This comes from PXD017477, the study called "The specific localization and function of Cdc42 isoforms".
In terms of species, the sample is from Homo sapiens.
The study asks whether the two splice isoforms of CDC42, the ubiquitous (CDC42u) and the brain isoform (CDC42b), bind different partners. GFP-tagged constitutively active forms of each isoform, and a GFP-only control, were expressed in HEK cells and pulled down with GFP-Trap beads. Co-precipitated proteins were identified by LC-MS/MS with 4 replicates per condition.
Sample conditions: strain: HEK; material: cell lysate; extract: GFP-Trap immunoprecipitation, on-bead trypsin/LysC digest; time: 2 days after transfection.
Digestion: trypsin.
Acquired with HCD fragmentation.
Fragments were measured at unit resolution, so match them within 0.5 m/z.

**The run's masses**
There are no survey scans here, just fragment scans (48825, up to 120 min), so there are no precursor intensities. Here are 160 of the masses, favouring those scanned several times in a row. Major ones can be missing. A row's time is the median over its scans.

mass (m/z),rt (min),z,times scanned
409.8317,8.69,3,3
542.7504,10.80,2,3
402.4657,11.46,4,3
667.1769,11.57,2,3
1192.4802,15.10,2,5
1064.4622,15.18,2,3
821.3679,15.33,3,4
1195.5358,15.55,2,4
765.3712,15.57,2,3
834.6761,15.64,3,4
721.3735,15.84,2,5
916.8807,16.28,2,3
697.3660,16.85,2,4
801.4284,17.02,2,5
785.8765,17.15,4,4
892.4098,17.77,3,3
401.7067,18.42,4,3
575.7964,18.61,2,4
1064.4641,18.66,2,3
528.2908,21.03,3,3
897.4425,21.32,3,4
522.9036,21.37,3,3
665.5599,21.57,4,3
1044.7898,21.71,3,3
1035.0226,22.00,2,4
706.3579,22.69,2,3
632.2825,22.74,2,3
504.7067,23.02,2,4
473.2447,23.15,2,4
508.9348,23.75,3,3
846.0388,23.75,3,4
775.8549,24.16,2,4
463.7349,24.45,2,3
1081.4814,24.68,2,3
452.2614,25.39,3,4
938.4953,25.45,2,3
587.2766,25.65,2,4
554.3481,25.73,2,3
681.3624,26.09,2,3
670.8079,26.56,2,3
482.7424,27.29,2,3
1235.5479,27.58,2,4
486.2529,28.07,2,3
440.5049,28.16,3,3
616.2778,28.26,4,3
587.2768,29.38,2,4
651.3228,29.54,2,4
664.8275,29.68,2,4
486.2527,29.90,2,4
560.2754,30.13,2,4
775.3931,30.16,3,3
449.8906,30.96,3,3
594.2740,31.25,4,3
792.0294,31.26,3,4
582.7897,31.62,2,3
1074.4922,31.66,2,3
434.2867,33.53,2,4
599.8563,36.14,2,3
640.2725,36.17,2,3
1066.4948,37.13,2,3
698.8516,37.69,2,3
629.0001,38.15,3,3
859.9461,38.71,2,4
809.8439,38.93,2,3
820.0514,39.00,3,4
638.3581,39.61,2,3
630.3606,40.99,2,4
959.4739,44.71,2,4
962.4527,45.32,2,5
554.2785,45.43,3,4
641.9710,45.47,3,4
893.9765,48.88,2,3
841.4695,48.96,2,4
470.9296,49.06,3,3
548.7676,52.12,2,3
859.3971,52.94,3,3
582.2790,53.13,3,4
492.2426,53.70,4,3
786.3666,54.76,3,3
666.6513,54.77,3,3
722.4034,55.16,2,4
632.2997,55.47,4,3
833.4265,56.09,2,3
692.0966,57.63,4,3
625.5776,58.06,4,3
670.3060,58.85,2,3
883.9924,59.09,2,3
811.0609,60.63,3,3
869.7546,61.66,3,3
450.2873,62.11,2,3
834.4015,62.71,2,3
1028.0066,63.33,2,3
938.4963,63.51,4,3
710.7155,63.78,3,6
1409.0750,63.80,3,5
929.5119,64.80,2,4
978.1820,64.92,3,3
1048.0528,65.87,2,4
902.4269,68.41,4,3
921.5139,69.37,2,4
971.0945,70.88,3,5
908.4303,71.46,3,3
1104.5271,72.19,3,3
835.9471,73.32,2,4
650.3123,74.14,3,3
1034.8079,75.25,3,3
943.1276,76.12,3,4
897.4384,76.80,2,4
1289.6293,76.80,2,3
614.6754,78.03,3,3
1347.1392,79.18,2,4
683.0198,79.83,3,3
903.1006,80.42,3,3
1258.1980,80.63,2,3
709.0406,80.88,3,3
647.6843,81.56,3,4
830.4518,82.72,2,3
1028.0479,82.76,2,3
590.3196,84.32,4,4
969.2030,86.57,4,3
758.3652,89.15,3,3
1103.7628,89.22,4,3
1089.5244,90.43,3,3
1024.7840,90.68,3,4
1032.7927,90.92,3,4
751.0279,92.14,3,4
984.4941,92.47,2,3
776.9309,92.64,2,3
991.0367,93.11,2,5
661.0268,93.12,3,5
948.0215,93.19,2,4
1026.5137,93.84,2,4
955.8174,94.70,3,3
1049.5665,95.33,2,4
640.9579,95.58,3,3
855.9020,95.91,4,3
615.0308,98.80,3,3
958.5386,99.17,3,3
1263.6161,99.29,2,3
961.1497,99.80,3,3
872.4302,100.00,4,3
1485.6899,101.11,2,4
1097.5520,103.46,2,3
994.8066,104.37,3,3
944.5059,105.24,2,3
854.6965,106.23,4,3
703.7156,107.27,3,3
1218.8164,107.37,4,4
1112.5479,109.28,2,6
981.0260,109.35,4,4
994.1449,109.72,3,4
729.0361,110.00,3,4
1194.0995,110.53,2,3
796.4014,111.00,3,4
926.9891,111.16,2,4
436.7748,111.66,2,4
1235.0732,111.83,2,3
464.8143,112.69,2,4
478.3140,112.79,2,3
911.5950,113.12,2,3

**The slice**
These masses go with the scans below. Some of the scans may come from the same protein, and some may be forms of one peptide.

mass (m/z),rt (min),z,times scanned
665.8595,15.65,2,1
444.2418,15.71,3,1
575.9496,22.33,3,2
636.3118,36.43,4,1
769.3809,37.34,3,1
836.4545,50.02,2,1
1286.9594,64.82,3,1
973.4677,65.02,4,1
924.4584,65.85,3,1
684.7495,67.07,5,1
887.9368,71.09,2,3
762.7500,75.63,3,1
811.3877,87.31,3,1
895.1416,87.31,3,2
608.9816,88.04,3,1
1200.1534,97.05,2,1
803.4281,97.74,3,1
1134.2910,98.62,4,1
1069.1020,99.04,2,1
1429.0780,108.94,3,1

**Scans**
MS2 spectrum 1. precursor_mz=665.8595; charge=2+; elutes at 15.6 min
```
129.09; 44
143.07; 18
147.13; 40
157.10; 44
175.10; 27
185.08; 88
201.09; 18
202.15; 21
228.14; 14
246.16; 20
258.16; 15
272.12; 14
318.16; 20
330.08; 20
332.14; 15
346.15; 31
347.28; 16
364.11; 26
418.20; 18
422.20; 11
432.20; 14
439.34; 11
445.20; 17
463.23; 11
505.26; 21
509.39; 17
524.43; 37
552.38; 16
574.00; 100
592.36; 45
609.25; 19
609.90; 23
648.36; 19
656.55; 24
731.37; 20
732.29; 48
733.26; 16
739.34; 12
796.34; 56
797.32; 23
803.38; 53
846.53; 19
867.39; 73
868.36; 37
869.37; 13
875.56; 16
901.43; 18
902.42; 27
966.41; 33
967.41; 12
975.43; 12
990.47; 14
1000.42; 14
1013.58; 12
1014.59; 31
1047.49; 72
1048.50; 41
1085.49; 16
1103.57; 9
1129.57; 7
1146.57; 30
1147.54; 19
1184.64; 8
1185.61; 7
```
Fragment ions: 574.00 y10++, 185.08 b2+, 1047.49 y9+, 129.09 y1-H2O+, 157.10 a2+, 1048.50 y9+ M+1, 147.13 y1+, 524.43 y9++, 1146.57 y10+, 246.16 y2+, 1147.54 y10+ M+1, 609.25 y11++, 875.56 y7+, 552.38 b6-H2O+, 1085.49 b10+, 990.47 y8+, 432.20 y3+, 228.14 y2-H2O+, 1184.64 b11+, 1185.61 b11+ M+1, 1129.57 y10-NH3+
Rank 1: LAVGDNNSKWVK - firm
Protein: Ras GTPase-activating-like protein IQGAP1 (IQGAP1, P46940)

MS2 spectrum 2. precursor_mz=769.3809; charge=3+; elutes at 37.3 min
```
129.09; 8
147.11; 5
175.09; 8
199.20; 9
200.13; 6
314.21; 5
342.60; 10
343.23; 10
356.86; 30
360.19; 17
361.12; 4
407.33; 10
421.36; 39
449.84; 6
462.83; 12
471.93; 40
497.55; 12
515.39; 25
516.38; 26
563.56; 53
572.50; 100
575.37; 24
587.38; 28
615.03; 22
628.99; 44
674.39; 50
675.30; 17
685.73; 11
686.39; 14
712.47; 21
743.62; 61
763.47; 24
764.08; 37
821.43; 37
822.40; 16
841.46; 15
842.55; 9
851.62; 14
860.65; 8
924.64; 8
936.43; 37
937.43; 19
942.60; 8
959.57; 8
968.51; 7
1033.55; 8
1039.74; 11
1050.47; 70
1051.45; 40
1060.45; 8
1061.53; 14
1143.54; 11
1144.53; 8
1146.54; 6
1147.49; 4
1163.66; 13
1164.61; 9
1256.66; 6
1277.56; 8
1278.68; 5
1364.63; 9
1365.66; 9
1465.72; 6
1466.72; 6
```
Fragment ions: 572.50 b10++, 1050.47 y10+, 743.62 b13++, 563.56 b10-H2O++, 674.39 y7+, 628.99 b11++, 471.93 b8++, 1051.45 y10+ M+1, 421.36 b7++, 936.43 y9+, 821.43 y8+, 356.86 b6++, 587.38 y6+, 516.38 y5+, 515.39 b9++, 763.47 p-H2O+++, 575.37 b5+, 712.47 b6+, 937.43 y9+ M+1, 675.30 y7+ M+1, 360.19 y3+, 822.40 y8+ M+1, 841.46 b7+, 851.62 b15-H2O++, 1163.66 y11+, 685.73 b12++, 1143.54 b10+, 343.23 a3+ or y3-NH3+, 1364.63 y13+, 842.55 b7+ M+1, 1164.61 y11+ M+1, 1365.66 y13+ M+1, 129.09 a1+, 959.57 y18-H2O++, 1277.56 y12+, 924.64 b17++, 860.65 b15++, 942.60 b8+, 1144.53 b10+ M+1, 175.09 y1+, 968.51 y18++, 1465.72 y14+, 1466.72 y14+ M+1, 1146.54 y11-NH3+, 1256.66 b11+, 1278.68 y12+ M+1, 361.12 y3+ M+1, 1147.49 y11-NH3+ M+1
Rank 1: RLTGFHETSNINDFSAGVANR - firm
Protein: Glutamine synthetase (GLUL, P15104)

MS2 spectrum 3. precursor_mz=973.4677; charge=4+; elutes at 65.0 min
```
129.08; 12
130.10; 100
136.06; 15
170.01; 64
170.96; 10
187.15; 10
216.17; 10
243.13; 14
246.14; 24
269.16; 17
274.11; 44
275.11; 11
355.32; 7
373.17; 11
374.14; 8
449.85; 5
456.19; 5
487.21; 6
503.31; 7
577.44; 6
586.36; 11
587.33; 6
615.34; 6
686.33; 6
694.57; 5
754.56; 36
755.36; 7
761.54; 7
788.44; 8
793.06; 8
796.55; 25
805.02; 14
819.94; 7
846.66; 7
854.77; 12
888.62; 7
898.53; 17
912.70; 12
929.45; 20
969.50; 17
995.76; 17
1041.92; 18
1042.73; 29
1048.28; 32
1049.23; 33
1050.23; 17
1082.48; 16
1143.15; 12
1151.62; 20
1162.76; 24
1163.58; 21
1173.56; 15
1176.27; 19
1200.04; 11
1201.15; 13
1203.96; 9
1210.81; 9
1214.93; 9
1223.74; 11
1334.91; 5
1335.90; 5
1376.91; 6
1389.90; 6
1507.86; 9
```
Fragment ions: 274.11 b2+, 754.56 y13++, 1162.76 y20++, 246.14 a2+, 1041.92 y18++, 898.53 y7+, 969.50 y8+, 995.76 y27+++, 1082.48 y9+, 1173.56 y31+++, 136.06 imm. Y, 805.02 y14++, 854.77 y15++, 373.17 b3+, 187.15 b3++, 1507.86 y13+, 503.31 y4+, 355.32 b3-H2O+, 761.54 y6+, 487.21 b4+, 577.44 y10++, 1334.91 y24++, 449.85 y7++
Rank 1: SWVNQM[Dioxidation]ESQTGEASKLPYDVTPEQALAHEEVKTR - fair
Protein: Ras GTPase-activating-like protein IQGAP1 (IQGAP1, P46940), if the peptide is right

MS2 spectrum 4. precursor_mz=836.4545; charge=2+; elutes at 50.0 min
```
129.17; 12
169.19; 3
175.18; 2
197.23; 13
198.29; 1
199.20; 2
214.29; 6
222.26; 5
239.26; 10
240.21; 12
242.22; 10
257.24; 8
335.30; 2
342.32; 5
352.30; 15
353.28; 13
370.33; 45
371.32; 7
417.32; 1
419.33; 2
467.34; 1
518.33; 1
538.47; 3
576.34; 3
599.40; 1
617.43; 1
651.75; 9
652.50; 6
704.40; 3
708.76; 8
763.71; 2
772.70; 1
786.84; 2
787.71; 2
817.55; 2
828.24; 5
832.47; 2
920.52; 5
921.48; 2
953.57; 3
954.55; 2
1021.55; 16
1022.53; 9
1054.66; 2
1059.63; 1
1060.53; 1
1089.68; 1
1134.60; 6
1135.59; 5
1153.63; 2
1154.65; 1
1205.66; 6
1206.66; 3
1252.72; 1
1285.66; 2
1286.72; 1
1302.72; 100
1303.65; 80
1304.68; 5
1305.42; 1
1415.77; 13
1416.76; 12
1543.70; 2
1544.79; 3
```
Fragment ions: 1302.72 y11+, 1303.65 y11+ M+1, 370.33 b3+, 1021.55 y8+, 352.30 b3-H2O+, 1415.77 y12+, 240.21 b2-NH3+, 1416.76 y12+ M+1, 239.26 b2-H2O+, 651.75 y11++, 1022.53 y8+ M+1, 257.24 b2+, 371.32 b3+ M+1, 1134.60 y9+, 1205.66 y10+, 342.32 a3+, 920.52 y7+, 1135.59 y9+ M+1, 1206.66 y10+ M+1, 538.47 b5+, 576.34 y4+, 704.40 y5+, 921.48 y7+ M+1, 175.18 y1+, 817.55 y6+, 467.34 b4+
Rank 1: KQIPAITCIQSQWR - good
Protein: Ras GTPase-activating-like protein IQGAP1 (IQGAP1, P46940)

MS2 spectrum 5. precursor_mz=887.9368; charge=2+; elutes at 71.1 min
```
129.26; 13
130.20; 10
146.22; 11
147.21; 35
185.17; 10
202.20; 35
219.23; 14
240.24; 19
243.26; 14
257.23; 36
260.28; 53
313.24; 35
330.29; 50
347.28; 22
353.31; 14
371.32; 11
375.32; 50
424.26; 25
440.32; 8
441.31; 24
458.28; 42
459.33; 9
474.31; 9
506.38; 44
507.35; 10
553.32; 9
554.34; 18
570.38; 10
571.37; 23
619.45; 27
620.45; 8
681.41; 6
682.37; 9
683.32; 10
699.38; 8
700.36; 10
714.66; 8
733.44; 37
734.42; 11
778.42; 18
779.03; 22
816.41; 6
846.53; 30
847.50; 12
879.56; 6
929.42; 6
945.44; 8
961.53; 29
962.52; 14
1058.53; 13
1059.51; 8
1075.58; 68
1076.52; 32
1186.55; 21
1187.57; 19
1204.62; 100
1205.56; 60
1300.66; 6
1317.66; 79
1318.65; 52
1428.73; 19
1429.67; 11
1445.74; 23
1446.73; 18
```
Fragment ions: 1204.62 y10+, 1317.66 y11+, 1075.58 y9+, 1205.56 y10+ M+1, 260.28 y2+, 1318.65 y11+ M+1, 330.29 b3+, 375.32 y3+, 506.38 y4+, 458.28 b4+, 733.44 y6+, 202.20 b2+, 313.24 b3-NH3+, 147.21 y1+, 1076.52 y9+ M+1, 846.53 y7+, 961.53 y8+, 619.45 y5+, 441.31 b4-NH3+, 571.37 b5+, 1445.74 y12+, 1428.73 y12-NH3+, 1446.73 y12+ M+1, 554.34 b5-NH3+, 962.52 y8+ M+1, 243.26 y2-NH3+, 1058.53 y9-NH3+, 129.26 y1-H2O+, 847.50 y7+ M+1, 734.42 y6+ M+1, 1429.67 y12-NH3+ M+1, 507.35 y4+ M+1, 700.36 b6+, 683.32 b6-NH3+, 185.17 b2-NH3+, 682.37 b6-H2O+, 553.32 b5-H2O+, 459.33 b4+ M+1, 440.32 b4-H2O+, 620.45 y5+ M+1, 1059.51 y9-NH3+ M+1, 929.42 b8+, 1300.66 y11-NH3+
Rank 1: SNQQLENDLNLMDIK - firm
Protein: Ras GTPase-activating-like protein IQGAP1 (IQGAP1, P46940)

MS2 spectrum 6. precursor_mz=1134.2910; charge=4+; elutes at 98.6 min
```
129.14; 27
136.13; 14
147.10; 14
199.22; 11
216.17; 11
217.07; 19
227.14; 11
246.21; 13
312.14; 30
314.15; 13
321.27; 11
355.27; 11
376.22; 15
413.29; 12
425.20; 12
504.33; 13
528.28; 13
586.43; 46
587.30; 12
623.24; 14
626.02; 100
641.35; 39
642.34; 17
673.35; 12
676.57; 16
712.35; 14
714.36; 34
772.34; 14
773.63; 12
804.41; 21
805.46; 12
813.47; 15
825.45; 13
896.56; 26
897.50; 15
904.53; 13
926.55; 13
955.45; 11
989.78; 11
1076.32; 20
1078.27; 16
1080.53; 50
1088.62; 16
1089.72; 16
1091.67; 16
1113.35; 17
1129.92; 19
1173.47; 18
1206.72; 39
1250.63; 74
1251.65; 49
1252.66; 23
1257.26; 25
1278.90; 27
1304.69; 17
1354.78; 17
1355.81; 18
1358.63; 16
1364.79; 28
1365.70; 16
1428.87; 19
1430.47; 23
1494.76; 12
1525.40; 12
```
Fragment ions: 1251.65 y11+, 1206.72 y22++, 641.35 y5+ or b6+, 1364.79 y25++, 129.14 y1-H2O+, 896.56 y8+, 1257.26 y23++, 1252.66 y11+ M+1, 1430.47 b38+++, 804.41 b7+, 1129.92 p-H2O++++, 217.07 b2+, 1355.81 y25-H2O++, 1304.69 b11+, 1354.78 b24++, 1078.27 y19++, 897.50 y8+ M+1, 136.13 imm. Y, 712.35 y6+, 147.10 y1+, 623.24 b6-H2O+ or y5-H2O+, 504.33 y4+, 246.21 y2+, 314.15 b3+, 528.28 b5+, 825.45 y7+, 1494.76 y27++, 413.29 b4+ or y7++, 805.46 b7+ M+1, 321.27 y5++ or b6++
Rank 1: TDPVDIYKSWVNQMESQTGEASKLPYDVTPEQ[Deamidated]ALAHEEVK - fair
Protein: Ras GTPase-activating-like protein IQGAP1 (IQGAP1, P46940), if the peptide is right

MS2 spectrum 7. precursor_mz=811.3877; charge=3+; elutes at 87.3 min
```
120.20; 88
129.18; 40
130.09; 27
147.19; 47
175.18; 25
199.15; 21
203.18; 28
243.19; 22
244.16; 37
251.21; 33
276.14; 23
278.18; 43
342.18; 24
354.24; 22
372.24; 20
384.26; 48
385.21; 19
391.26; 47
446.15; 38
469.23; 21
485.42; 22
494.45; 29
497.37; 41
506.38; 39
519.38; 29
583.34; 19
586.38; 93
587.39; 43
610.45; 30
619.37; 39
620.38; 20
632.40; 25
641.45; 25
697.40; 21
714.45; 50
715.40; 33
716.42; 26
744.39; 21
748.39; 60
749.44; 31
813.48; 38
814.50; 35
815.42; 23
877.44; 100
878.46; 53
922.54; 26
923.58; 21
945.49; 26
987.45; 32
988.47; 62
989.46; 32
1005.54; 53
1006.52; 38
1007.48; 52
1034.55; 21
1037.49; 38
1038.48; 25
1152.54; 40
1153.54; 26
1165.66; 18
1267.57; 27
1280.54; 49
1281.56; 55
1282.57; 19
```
Fragment ions: 877.44 y7+, 120.20 imm. F, 748.39 y6+, 1005.54 y8+, 878.46 y7+ M+1, 714.45 b12++, 1280.54 b11+, 384.26 b3+, 391.26 y3+, 147.19 y1+, 278.18 y2+, 497.37 b4+, 129.18 y1-H2O+, 1152.54 y9+, 506.38 y4+, 619.37 y5+, 1006.52 y8+ M+1, 1037.49 b9+, 749.44 y6+ M+1, 610.45 b5+, 519.38 b9++, 1267.57 y10+, 1153.54 y9+ M+1, 922.54 b8+, 1038.48 b9+ M+1, 354.24 b6++, 620.38 y5+ M+1, 583.34 b10++, 1165.66 b10+
Rank 1: FVHLLD[Dehydrated]QSDQDFQEELDLMK - tentative; else FVHLLDQSD[Dehydrated]QDFQEELDLMK - speculative; else FVHLLDQS[Dehydrated]DQDFQEELDLMK - speculative
Protein: Ras GTPase-activating-like protein IQGAP1 (IQGAP1, P46940)

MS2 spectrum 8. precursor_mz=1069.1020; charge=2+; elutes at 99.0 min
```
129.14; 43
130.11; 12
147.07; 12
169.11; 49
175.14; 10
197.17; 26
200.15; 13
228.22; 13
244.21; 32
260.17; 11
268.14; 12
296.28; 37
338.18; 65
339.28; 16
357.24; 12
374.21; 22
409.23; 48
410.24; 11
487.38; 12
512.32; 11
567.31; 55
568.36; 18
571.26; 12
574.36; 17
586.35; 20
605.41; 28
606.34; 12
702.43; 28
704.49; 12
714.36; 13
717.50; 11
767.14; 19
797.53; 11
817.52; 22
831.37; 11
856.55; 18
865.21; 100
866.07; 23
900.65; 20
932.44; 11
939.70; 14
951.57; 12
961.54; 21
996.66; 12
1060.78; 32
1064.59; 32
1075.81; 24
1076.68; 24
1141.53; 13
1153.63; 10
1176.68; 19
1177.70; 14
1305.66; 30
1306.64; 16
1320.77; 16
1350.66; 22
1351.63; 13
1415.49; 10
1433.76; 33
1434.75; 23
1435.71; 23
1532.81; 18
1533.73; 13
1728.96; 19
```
Fragment ions: 865.21 y15++, 338.18 b3+, 409.23 b4+, 129.14 y1-H2O+, 1433.76 y12+, 1305.66 y11+, 702.43 y6+, 605.41 b6+, 197.17 a2+, 1435.71 b13+, 1434.75 y12+ M+1, 374.21 y3+, 817.52 y7+, 961.54 b9+, 900.65 y16++, 1728.96 y15+, 767.14 y13++, 1176.68 y10+, 1532.81 y13+, 574.36 y5+, 1306.64 y11+ M+1, 1320.77 b12+, 1177.70 y10+ M+1, 939.70 b17++, 1533.73 y13+ M+1, 147.07 y1+, 357.24 y3-NH3+, 704.49 b7+, 487.38 y4+, 606.34 b6+ M+1, 932.44 y8+, 717.50 y12++, 410.24 b4+ M+1, 260.17 y2+
Rank 1: [Gln->pyro-Glu]-QILAPVVKEIMDDKSLNIK - firm
Protein: Ras GTPase-activating-like protein IQGAP1 (IQGAP1, P46940)

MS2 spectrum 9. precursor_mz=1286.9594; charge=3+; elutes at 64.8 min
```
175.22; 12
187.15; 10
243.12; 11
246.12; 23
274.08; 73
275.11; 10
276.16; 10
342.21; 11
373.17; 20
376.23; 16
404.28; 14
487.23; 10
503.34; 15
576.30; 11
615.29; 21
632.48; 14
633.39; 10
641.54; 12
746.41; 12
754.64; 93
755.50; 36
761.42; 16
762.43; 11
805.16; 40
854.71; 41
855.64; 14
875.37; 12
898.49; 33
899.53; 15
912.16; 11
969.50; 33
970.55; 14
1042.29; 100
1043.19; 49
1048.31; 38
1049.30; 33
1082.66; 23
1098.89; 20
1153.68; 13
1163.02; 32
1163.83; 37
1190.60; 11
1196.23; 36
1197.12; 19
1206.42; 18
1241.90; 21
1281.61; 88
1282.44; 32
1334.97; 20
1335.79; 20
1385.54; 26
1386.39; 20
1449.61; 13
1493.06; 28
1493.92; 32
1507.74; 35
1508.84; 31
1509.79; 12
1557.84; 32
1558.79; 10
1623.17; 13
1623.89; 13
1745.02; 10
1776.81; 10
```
Fragment ions: 1042.29 y18++, 754.64 y13++, 1281.61 y11+, 274.08 b2+, 854.71 y15++, 1196.23 y32+++, 1507.74 y13+, 969.50 y8+, 898.49 y7+, 1282.44 y11+ M+1, 1163.02 y20++ or y31+++, 1508.84 y13+ M+1, 1493.06 y27++, 1385.54 y25++, 1082.66 y9+, 246.12 a2+, 1241.90 y22++, 615.29 b5+, 1334.97 y24++, 373.17 b3+, 1098.89 y19++, 1206.42 y21++, 761.42 y6+, 899.53 y7+ M+1, 503.34 y4+, 970.55 y8+ M+1, 632.48 y5+, 404.28 y3+, 1153.68 y10+, 1623.17 y29++, 1449.61 y26++, 875.37 b7+, 641.54 y11++, 746.41 b6+, 175.22 y1+, 912.16 y16++, 276.16 y2+, 187.15 b3++, 1776.81 b16+, 487.23 b4+
Rank 1: SWVNQMESQTGEASKLPYDVTPEQALAHEEVKTR - firm
Protein: Ras GTPase-activating-like protein IQGAP1 (IQGAP1, P46940)

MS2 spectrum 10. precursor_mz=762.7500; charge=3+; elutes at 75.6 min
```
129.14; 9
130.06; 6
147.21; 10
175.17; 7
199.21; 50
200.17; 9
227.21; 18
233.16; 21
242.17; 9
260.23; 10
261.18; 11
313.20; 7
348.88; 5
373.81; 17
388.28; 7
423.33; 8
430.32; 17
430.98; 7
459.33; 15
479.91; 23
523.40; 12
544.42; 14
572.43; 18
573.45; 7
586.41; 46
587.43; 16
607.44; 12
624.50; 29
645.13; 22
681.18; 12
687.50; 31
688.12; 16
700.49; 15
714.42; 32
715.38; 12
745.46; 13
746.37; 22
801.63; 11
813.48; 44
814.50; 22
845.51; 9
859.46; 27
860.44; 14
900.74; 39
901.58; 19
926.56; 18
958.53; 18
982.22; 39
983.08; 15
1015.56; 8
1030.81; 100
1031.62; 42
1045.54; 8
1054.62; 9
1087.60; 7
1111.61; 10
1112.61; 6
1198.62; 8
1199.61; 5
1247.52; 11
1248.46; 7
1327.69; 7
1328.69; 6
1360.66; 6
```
Fragment ions: 1030.81 y18++, 199.21 a2+, 813.48 y7+, 900.74 y16++, 982.22 y17++, 687.50 b6+, 814.50 y7+ M+1, 227.21 b2+, 572.43 y5+, 459.33 y4+, 700.49 y6+, 147.21 y1+, 260.23 y2+, 242.17 y2-H2O+, 1054.62 b9-NH3+, 129.14 y1-H2O+, 1198.62 y11-NH3+, 1015.56 y9+, 388.28 y3+, 573.45 y5+ M+1, 1199.61 y11-NH3+ M+1
Rank 1: LLPYAERLDAESDLQLAQIK - firm
Protein: Proteasome activator complex subunit 4 (PSME4, Q14997)

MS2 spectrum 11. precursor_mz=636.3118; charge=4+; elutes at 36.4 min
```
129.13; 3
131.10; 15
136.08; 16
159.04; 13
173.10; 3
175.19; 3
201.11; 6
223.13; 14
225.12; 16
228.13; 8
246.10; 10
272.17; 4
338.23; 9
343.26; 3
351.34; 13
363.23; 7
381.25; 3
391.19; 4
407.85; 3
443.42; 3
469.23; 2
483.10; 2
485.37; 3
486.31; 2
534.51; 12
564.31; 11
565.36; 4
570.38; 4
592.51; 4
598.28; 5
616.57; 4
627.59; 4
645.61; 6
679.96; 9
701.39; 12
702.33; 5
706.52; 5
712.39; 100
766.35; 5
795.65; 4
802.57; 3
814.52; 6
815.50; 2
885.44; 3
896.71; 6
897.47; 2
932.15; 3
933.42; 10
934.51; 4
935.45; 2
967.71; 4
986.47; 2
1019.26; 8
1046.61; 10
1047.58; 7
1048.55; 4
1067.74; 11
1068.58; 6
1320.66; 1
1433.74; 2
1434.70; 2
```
Fragment ions: 712.39 y21+++ or y14-H2O++, 136.08 imm. Y, 131.10 a2+, 159.04 b2+, 351.34 y6++, 701.39 y6+, 564.31 y5+, 1067.74 y21++, 246.10 b3+, 679.96 y20+++, 228.13 b3-H2O+, 1019.26 y20++, 814.52 y7+, 896.71 y17++, 702.33 y6+ M+1, 565.36 y5+ M+1, 391.19 b4-H2O+, 967.71 y19++, 932.15 y18++, 407.85 y7++, 175.19 y1+, 885.44 y8+, 443.42 y8++, 815.50 y7+ M+1
Rank 1: SASYPCAAPRPGAPETTALHGGFQR - good
Protein: Autophagy-related protein 9A (ATG9A, Q7Z3C6)

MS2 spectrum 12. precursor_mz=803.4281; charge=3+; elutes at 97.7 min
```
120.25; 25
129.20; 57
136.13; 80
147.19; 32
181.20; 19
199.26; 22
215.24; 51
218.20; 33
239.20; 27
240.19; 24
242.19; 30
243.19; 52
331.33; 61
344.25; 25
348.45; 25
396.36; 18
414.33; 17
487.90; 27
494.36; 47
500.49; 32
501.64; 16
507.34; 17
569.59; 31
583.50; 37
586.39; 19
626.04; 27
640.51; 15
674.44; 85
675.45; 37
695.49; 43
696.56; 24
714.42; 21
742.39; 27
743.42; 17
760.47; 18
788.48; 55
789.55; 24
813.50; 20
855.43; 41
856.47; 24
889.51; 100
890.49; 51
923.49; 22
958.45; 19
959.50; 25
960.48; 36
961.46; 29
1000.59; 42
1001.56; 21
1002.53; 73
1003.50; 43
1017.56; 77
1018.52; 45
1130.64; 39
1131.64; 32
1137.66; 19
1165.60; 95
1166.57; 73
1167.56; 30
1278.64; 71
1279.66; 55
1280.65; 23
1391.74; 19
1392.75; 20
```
Fragment ions: 889.51 y8+, 1165.60 b9+, 674.44 y6+, 136.13 imm. Y, 1017.56 y9+, 1166.57 b9+ M+1, 1002.53 b8+, 1278.64 b10+, 331.33 y3+, 129.20 y1-H2O+, 1279.66 b10+ M+1, 788.48 y7+, 243.19 b2+, 890.49 y8+ M+1, 215.24 a2+, 494.36 y4+, 1018.52 y9+ M+1, 1003.50 b8+ M+1, 855.43 b7+, 1130.64 y10+, 675.45 y6+ M+1, 583.50 b9++, 218.20 y2+, 147.19 y1+, 742.39 b6+, 120.25 imm. F, 789.55 y7+ M+1, 856.47 b7+ M+1, 714.42 a6+, 1392.75 b11+ M+1, 1391.74 b11+, 760.47 b12++
Rank 1: LEAYQHLFYLLQTNPT[Dehydrated]YLAK - fair; else LEAYQHLFYLLQT[Dehydrated]NPTYLAK - speculative
Protein: Ras GTPase-activating-like protein IQGAP1 (IQGAP1, P46940)

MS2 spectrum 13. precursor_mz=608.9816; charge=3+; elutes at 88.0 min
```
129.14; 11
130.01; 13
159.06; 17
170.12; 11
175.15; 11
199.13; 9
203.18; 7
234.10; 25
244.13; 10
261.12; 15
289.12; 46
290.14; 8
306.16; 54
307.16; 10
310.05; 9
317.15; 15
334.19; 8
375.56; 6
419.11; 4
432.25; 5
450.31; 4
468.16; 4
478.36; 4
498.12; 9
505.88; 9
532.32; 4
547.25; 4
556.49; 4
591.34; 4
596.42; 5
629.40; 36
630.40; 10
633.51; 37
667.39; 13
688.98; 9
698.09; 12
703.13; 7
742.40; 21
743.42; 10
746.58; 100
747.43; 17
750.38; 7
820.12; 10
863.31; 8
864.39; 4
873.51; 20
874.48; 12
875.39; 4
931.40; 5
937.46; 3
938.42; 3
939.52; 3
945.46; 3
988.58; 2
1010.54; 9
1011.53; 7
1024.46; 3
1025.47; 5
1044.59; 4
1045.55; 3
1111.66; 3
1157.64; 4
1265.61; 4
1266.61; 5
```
Fragment ions: 746.58 y13++, 306.16 y2+, 289.12 y2-NH3+, 633.51 y11++, 629.40 y5+, 742.40 y6+, 873.51 y7+, 159.06 imm. W, 317.15 b2-NH3+, 698.09 y12++, 874.48 y7+ M+1, 175.15 y1+, 630.40 y5+ M+1, 743.42 y6+ M+1, 820.12 y14++, 688.98 y12-H2O++, 1010.54 y8+, 505.88 y8++, 498.12 y13+++, 334.19 b2+, 1011.53 y8+ M+1, 556.49 y9++, 1265.61 y11+, 419.11 y3+, 532.32 y4+, 1111.66 y9+
Rank 1: WFPEGPTHMLPLLMR - firm
Protein: Proteasome activator complex subunit 4 (PSME4, Q14997)

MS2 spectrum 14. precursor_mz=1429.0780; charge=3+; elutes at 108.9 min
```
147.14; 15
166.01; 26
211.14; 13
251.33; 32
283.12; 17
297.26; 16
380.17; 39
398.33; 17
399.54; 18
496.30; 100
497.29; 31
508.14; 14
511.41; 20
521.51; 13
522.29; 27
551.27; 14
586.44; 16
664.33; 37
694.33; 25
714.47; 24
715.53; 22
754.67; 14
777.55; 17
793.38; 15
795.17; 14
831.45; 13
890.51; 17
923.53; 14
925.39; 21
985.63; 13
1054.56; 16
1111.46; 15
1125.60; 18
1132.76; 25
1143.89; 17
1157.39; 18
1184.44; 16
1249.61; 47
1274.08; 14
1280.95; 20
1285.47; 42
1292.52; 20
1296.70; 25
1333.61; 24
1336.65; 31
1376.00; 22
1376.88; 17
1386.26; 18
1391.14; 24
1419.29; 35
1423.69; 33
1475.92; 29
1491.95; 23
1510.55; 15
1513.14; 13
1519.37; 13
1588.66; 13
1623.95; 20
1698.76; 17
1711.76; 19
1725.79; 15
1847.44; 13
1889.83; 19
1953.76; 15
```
Fragment ions: 1249.61 y11+, 1285.47 y22++, 380.17 b3+, 664.33 b6+, 251.33 b2+, 1336.65 y12+, 522.29 y4+, 694.33 y6+, 1132.76 b10+ or y29+++, 1280.95 b22++, 1889.83 y33++, 777.55 b7+, 283.12 b5++, 890.51 b8+, 1698.76 y29++, 1953.76 y34++, 1725.79 y15+, 147.14 y1+, 793.38 y7+, 1513.14 y26++
Rank 1: LHEKGVLLEIEDLQVNQFKNVIFEISPTEEVGDFEVK - firm
Protein: Ras GTPase-activating-like protein IQGAP1 (IQGAP1, P46940)

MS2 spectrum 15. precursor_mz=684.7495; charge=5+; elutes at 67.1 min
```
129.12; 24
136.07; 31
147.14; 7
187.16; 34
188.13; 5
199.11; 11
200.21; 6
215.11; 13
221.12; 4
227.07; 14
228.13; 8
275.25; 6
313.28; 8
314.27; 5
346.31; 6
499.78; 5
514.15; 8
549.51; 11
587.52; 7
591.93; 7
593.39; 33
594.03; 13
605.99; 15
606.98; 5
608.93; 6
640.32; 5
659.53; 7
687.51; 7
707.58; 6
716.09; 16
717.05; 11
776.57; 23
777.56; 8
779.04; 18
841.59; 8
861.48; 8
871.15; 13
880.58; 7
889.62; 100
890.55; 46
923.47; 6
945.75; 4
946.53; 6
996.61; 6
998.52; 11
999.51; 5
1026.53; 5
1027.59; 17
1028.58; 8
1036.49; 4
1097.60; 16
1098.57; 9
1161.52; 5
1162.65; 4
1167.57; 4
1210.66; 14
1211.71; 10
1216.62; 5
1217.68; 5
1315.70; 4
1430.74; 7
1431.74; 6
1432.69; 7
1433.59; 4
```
Fragment ions: 889.62 y16++, 187.16 a2+, 593.39 y16+++, 136.07 imm. Y, 129.12 y1-H2O+, 776.57 y14++, 716.09 b14++, 1097.60 b11+, 605.99 b12++, 1210.66 b12+, 215.11 b2+, 998.52 y9+, 549.51 b11++, 1098.57 b11+ M+1, 861.48 y8+, 659.53 y6+, 147.14 y1+, 1430.74 b14+, 880.58 y16-H2O++, 346.31 y3+, 923.47 b9-H2O+, 275.25 y2+, 499.78 y9++, 999.51 y9+ M+1, 1161.52 y10+, 1162.65 y10+ M+1
Rank 1: TLSALRSPDVGLYGVIPECGETYHSDLAEAKK - good
Protein: Ras GTPase-activating-like protein IQGAP1 (IQGAP1, P46940)

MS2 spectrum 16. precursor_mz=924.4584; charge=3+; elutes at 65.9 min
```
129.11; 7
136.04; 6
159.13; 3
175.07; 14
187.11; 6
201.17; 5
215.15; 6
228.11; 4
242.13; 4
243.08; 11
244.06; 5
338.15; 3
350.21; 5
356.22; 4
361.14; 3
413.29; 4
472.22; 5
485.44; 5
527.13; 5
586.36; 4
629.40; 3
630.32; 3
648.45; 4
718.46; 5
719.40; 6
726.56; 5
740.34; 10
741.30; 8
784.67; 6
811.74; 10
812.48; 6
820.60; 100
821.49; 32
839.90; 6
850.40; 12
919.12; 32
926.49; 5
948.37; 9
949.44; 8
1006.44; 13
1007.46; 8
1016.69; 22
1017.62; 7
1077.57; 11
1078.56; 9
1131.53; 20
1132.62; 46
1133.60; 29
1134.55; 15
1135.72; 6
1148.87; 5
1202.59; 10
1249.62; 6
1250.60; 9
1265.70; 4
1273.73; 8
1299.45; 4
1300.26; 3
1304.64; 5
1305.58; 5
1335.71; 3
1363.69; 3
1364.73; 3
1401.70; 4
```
Fragment ions: 820.60 b14++, 1132.62 y10+, 1133.60 y10+ M+1, 1016.69 y18++, 1131.53 b9-H2O+, 175.07 y1+, 740.34 b6+, 136.04 imm. Y, 201.17 y3++, 472.22 y4+
Rank 1: KGYFEDRRPSANCDPFSVTEALIR - good
Protein: Glutamine synthetase (GLUL, P15104)

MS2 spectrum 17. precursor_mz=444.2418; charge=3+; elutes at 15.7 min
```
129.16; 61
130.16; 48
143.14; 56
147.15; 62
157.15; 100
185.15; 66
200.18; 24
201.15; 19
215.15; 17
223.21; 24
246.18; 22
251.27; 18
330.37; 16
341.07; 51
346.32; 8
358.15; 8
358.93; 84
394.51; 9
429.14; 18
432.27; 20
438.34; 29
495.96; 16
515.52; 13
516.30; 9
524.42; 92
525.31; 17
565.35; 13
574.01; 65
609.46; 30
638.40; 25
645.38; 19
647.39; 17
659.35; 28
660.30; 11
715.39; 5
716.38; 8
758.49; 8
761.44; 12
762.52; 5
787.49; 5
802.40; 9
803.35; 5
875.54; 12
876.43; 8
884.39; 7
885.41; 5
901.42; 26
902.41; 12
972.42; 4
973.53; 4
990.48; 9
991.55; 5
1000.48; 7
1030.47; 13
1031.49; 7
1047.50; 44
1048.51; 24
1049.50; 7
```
The same neutral mass as scan 1, in a different charge state and at about the same time. Recurring here: that scan's y2+, y3+, y7+, y8+, y9+, y9++, y10++ and y11++.
Fragment ions: 157.15 a2+, 524.42 y9++, 185.15 b2+, 574.01 y10++, 147.15 y1+, 129.16 y1-H2O+, 1047.50 y9+, 609.46 y11++, 1048.51 y9+ M+1, 246.18 y2+, 432.27 y3+, 647.39 y5+, 495.96 y8++, 1030.47 y9-NH3+, 875.54 y7+, 761.44 y6+, 990.48 y8+, 876.43 y7+ M+1, 1031.49 y9-NH3+ M+1, 991.55 y8+ M+1, 762.52 y6+ M+1, 972.42 y8-H2O+
Rank 1: LAVGDNNSKWVK - firm
Protein: Ras GTPase-activating-like protein IQGAP1 (IQGAP1, P46940)

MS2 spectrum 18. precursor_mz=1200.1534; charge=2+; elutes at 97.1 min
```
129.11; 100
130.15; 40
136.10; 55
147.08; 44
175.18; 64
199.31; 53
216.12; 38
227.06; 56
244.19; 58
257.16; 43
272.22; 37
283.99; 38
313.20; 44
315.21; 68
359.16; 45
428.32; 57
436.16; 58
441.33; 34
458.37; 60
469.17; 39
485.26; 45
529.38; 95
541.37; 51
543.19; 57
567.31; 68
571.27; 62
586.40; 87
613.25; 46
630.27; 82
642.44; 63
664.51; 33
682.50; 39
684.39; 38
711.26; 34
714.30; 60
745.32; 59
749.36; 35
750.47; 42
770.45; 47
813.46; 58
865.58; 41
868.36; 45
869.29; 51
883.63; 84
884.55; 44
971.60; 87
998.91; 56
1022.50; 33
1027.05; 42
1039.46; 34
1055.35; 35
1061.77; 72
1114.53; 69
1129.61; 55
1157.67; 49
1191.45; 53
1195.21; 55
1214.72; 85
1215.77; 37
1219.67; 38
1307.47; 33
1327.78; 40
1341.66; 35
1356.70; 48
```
Fragment ions: 129.11 y1-H2O+, 529.38 y5+, 883.63 y8+, 642.44 y6+, 571.27 b5+, 1129.61 y10+, 1356.70 y12+, 770.45 y7+, 359.16 y3+, 147.08 y1+, 884.55 y8+ M+1, 865.58 y8-H2O+
Rank 1: SNQQLENDLNLMDIKIGLLVK with an M+1 precursor - fair; else SNQQLEN[Deamidated]DLNLMDIKIGLLVK - speculative
Protein: Ras GTPase-activating-like protein IQGAP1 (IQGAP1, P46940)

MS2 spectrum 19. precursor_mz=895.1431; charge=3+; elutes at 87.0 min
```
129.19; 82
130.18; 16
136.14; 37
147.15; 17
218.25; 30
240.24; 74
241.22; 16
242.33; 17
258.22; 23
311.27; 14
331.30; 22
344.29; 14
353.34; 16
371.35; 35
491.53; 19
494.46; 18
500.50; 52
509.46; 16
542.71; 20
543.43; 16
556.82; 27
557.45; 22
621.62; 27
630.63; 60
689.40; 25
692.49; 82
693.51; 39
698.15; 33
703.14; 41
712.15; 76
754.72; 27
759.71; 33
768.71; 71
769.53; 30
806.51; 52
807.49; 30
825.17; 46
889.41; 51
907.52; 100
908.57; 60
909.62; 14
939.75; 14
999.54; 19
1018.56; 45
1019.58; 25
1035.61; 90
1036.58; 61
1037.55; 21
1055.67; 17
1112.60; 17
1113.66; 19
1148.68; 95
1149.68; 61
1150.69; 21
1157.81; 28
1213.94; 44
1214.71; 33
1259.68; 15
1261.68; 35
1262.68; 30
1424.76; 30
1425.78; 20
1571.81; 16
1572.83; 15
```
Fragment ions: 907.52 y8+, 1148.68 y10+, 1035.61 y9+, 129.19 y1-H2O+, 692.49 y6+, 712.15 b11++, 240.24 b2-H2O+, 768.71 b12++, 1036.58 y9+ M+1, 1149.68 y10+ M+1, 630.63 b10++, 908.57 y8+ M+1, 500.50 b8++, 806.51 y7+, 825.17 b13++, 1018.56 y9-NH3+, 1213.94 y20++, 703.14 b11-H2O++, 693.51 y6+ M+1, 136.14 imm. Y, 1261.68 y11+, 371.35 b3+, 218.25 y2+, 1262.68 y11+ M+1, 807.49 y7+ M+1, 1424.76 y12+, 556.82 b9++, 1019.58 y9-NH3+ M+1, 258.22 b2+, 331.30 y3+, 1425.78 y12+ M+1, 999.54 b8+, 494.46 y4+, 1112.60 b9+, 147.15 y1+, 1571.81 y13+, 543.43 a5+, 353.34 b3-H2O+, 1259.68 b10+, 1572.83 y13+ M+1, 939.75 b15++
Rank 1: EKLEAYQHLFYLLQTNPTYLAK - firm
Protein: Ras GTPase-activating-like protein IQGAP1 (IQGAP1, P46940)

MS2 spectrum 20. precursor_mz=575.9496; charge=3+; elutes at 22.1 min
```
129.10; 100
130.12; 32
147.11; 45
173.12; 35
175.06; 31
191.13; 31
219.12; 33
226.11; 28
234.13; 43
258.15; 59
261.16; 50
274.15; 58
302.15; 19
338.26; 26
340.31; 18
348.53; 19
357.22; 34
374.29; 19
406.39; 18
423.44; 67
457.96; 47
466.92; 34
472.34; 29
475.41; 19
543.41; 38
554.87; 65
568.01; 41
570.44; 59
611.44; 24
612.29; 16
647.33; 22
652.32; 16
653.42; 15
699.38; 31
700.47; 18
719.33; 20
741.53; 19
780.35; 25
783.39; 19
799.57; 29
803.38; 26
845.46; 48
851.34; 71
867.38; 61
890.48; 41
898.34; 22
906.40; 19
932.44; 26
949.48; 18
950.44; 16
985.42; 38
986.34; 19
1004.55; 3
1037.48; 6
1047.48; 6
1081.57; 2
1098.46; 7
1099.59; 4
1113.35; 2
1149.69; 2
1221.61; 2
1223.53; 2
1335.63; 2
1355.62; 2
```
Fragment ions: 129.10 y1-H2O+, 261.16 y2+, 147.11 y1+, 985.42 y8+, 472.34 b8++ or a4+, 799.57 y13++, 226.11 b2-NH3+, 611.44 b10++, 898.34 y7+, 374.29 y3+, 986.34 y8+ M+1, 741.53 b6+, 783.39 y6+, 652.32 y5+, 1098.46 y9+, 1099.59 y9+ M+1, 1081.57 y9-NH3+, 1355.62 y11+, 1335.63 b11-NH3+, 1221.61 b10+
Rank 1: KNKEQLSDMM[Oxidation]MINK - tentative; else KNKEQLSDMMM[Oxidation]INK - tentative
Protein: Ras GTPase-activating-like protein IQGAP1 (IQGAP1, P46940)

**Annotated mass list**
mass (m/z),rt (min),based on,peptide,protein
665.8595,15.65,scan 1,LAVGDNNSKWVK,IQGAP1
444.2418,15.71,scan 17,LAVGDNNSKWVK,IQGAP1
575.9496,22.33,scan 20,KNKEQLSDMM[Oxidation]MINK (site uncertain),IQGAP1
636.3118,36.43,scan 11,SASYPCAAPRPGAPETTALHGGFQR,ATG9A
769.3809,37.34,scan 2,RLTGFHETSNINDFSAGVANR,GLUL
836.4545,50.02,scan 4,KQIPAITCIQSQWR,IQGAP1
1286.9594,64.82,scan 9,SWVNQMESQTGEASKLPYDVTPEQALAHEEVKTR,IQGAP1
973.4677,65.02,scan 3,SWVNQM[Dioxidation]ESQTGEASKLPYDVTPEQALAHEEVKTR (uncertain),"IQGAP1, if the peptide is right"
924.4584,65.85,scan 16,KGYFEDRRPSANCDPFSVTEALIR,GLUL
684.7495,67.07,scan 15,TLSALRSPDVGLYGVIPECGETYHSDLAEAKK,IQGAP1
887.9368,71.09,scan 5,SNQQLENDLNLMDIK,IQGAP1
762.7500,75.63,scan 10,LLPYAERLDAESDLQLAQIK,PSME4
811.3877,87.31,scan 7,FVHLLD[Dehydrated]QSDQDFQEELDLMK (site uncertain),IQGAP1
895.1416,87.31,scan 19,EKLEAYQHLFYLLQTNPTYLAK,IQGAP1
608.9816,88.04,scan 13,WFPEGPTHMLPLLMR,PSME4
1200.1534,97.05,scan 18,SNQQLENDLNLMDIKIGLLVK with an M+1 precursor (uncertain),IQGAP1
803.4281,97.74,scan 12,LEAYQHLFYLLQTNPT[Dehydrated]YLAK (site uncertain),IQGAP1
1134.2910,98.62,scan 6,TDPVDIYKSWVNQMESQTGEASKLPYDVTPEQ[Deamidated]ALAHEEVK (uncertain),"IQGAP1, if the peptide is right"
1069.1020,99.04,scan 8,[Gln->pyro-Glu]-QILAPVVKEIMDDKSLNIK,IQGAP1
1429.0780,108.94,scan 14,LHEKGVLLEIEDLQVNQFKNVIFEISPTEEVGDFEVK,IQGAP1

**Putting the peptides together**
- Scans 1, 4, 5, 7, 8, 9, 12, 14, 15, 17, 18, 19 and 20: 12 peptides of Ras GTPase-activating-like protein IQGAP1 (IQGAP1, P46940). These scans cover residues 642-673, 676-687, 774-787, 872-891, 902-922, 940-953, 967-988, 1070-1088, 1097-1130 and 1568-1604 of its 1657 residues. Scans 3 and 6 may belong here too.
- Scans 2 and 16: 2 peptides of Glutamine synthetase (GLUL, P15104). These scans cover residues 299-319 and 334-357 of its 373 residues.
- Scans 10 and 13: 2 peptides of Proteasome activator complex subunit 4 (PSME4, Q14997). These scans cover residues 37-56 and 473-487 of its 1843 residues.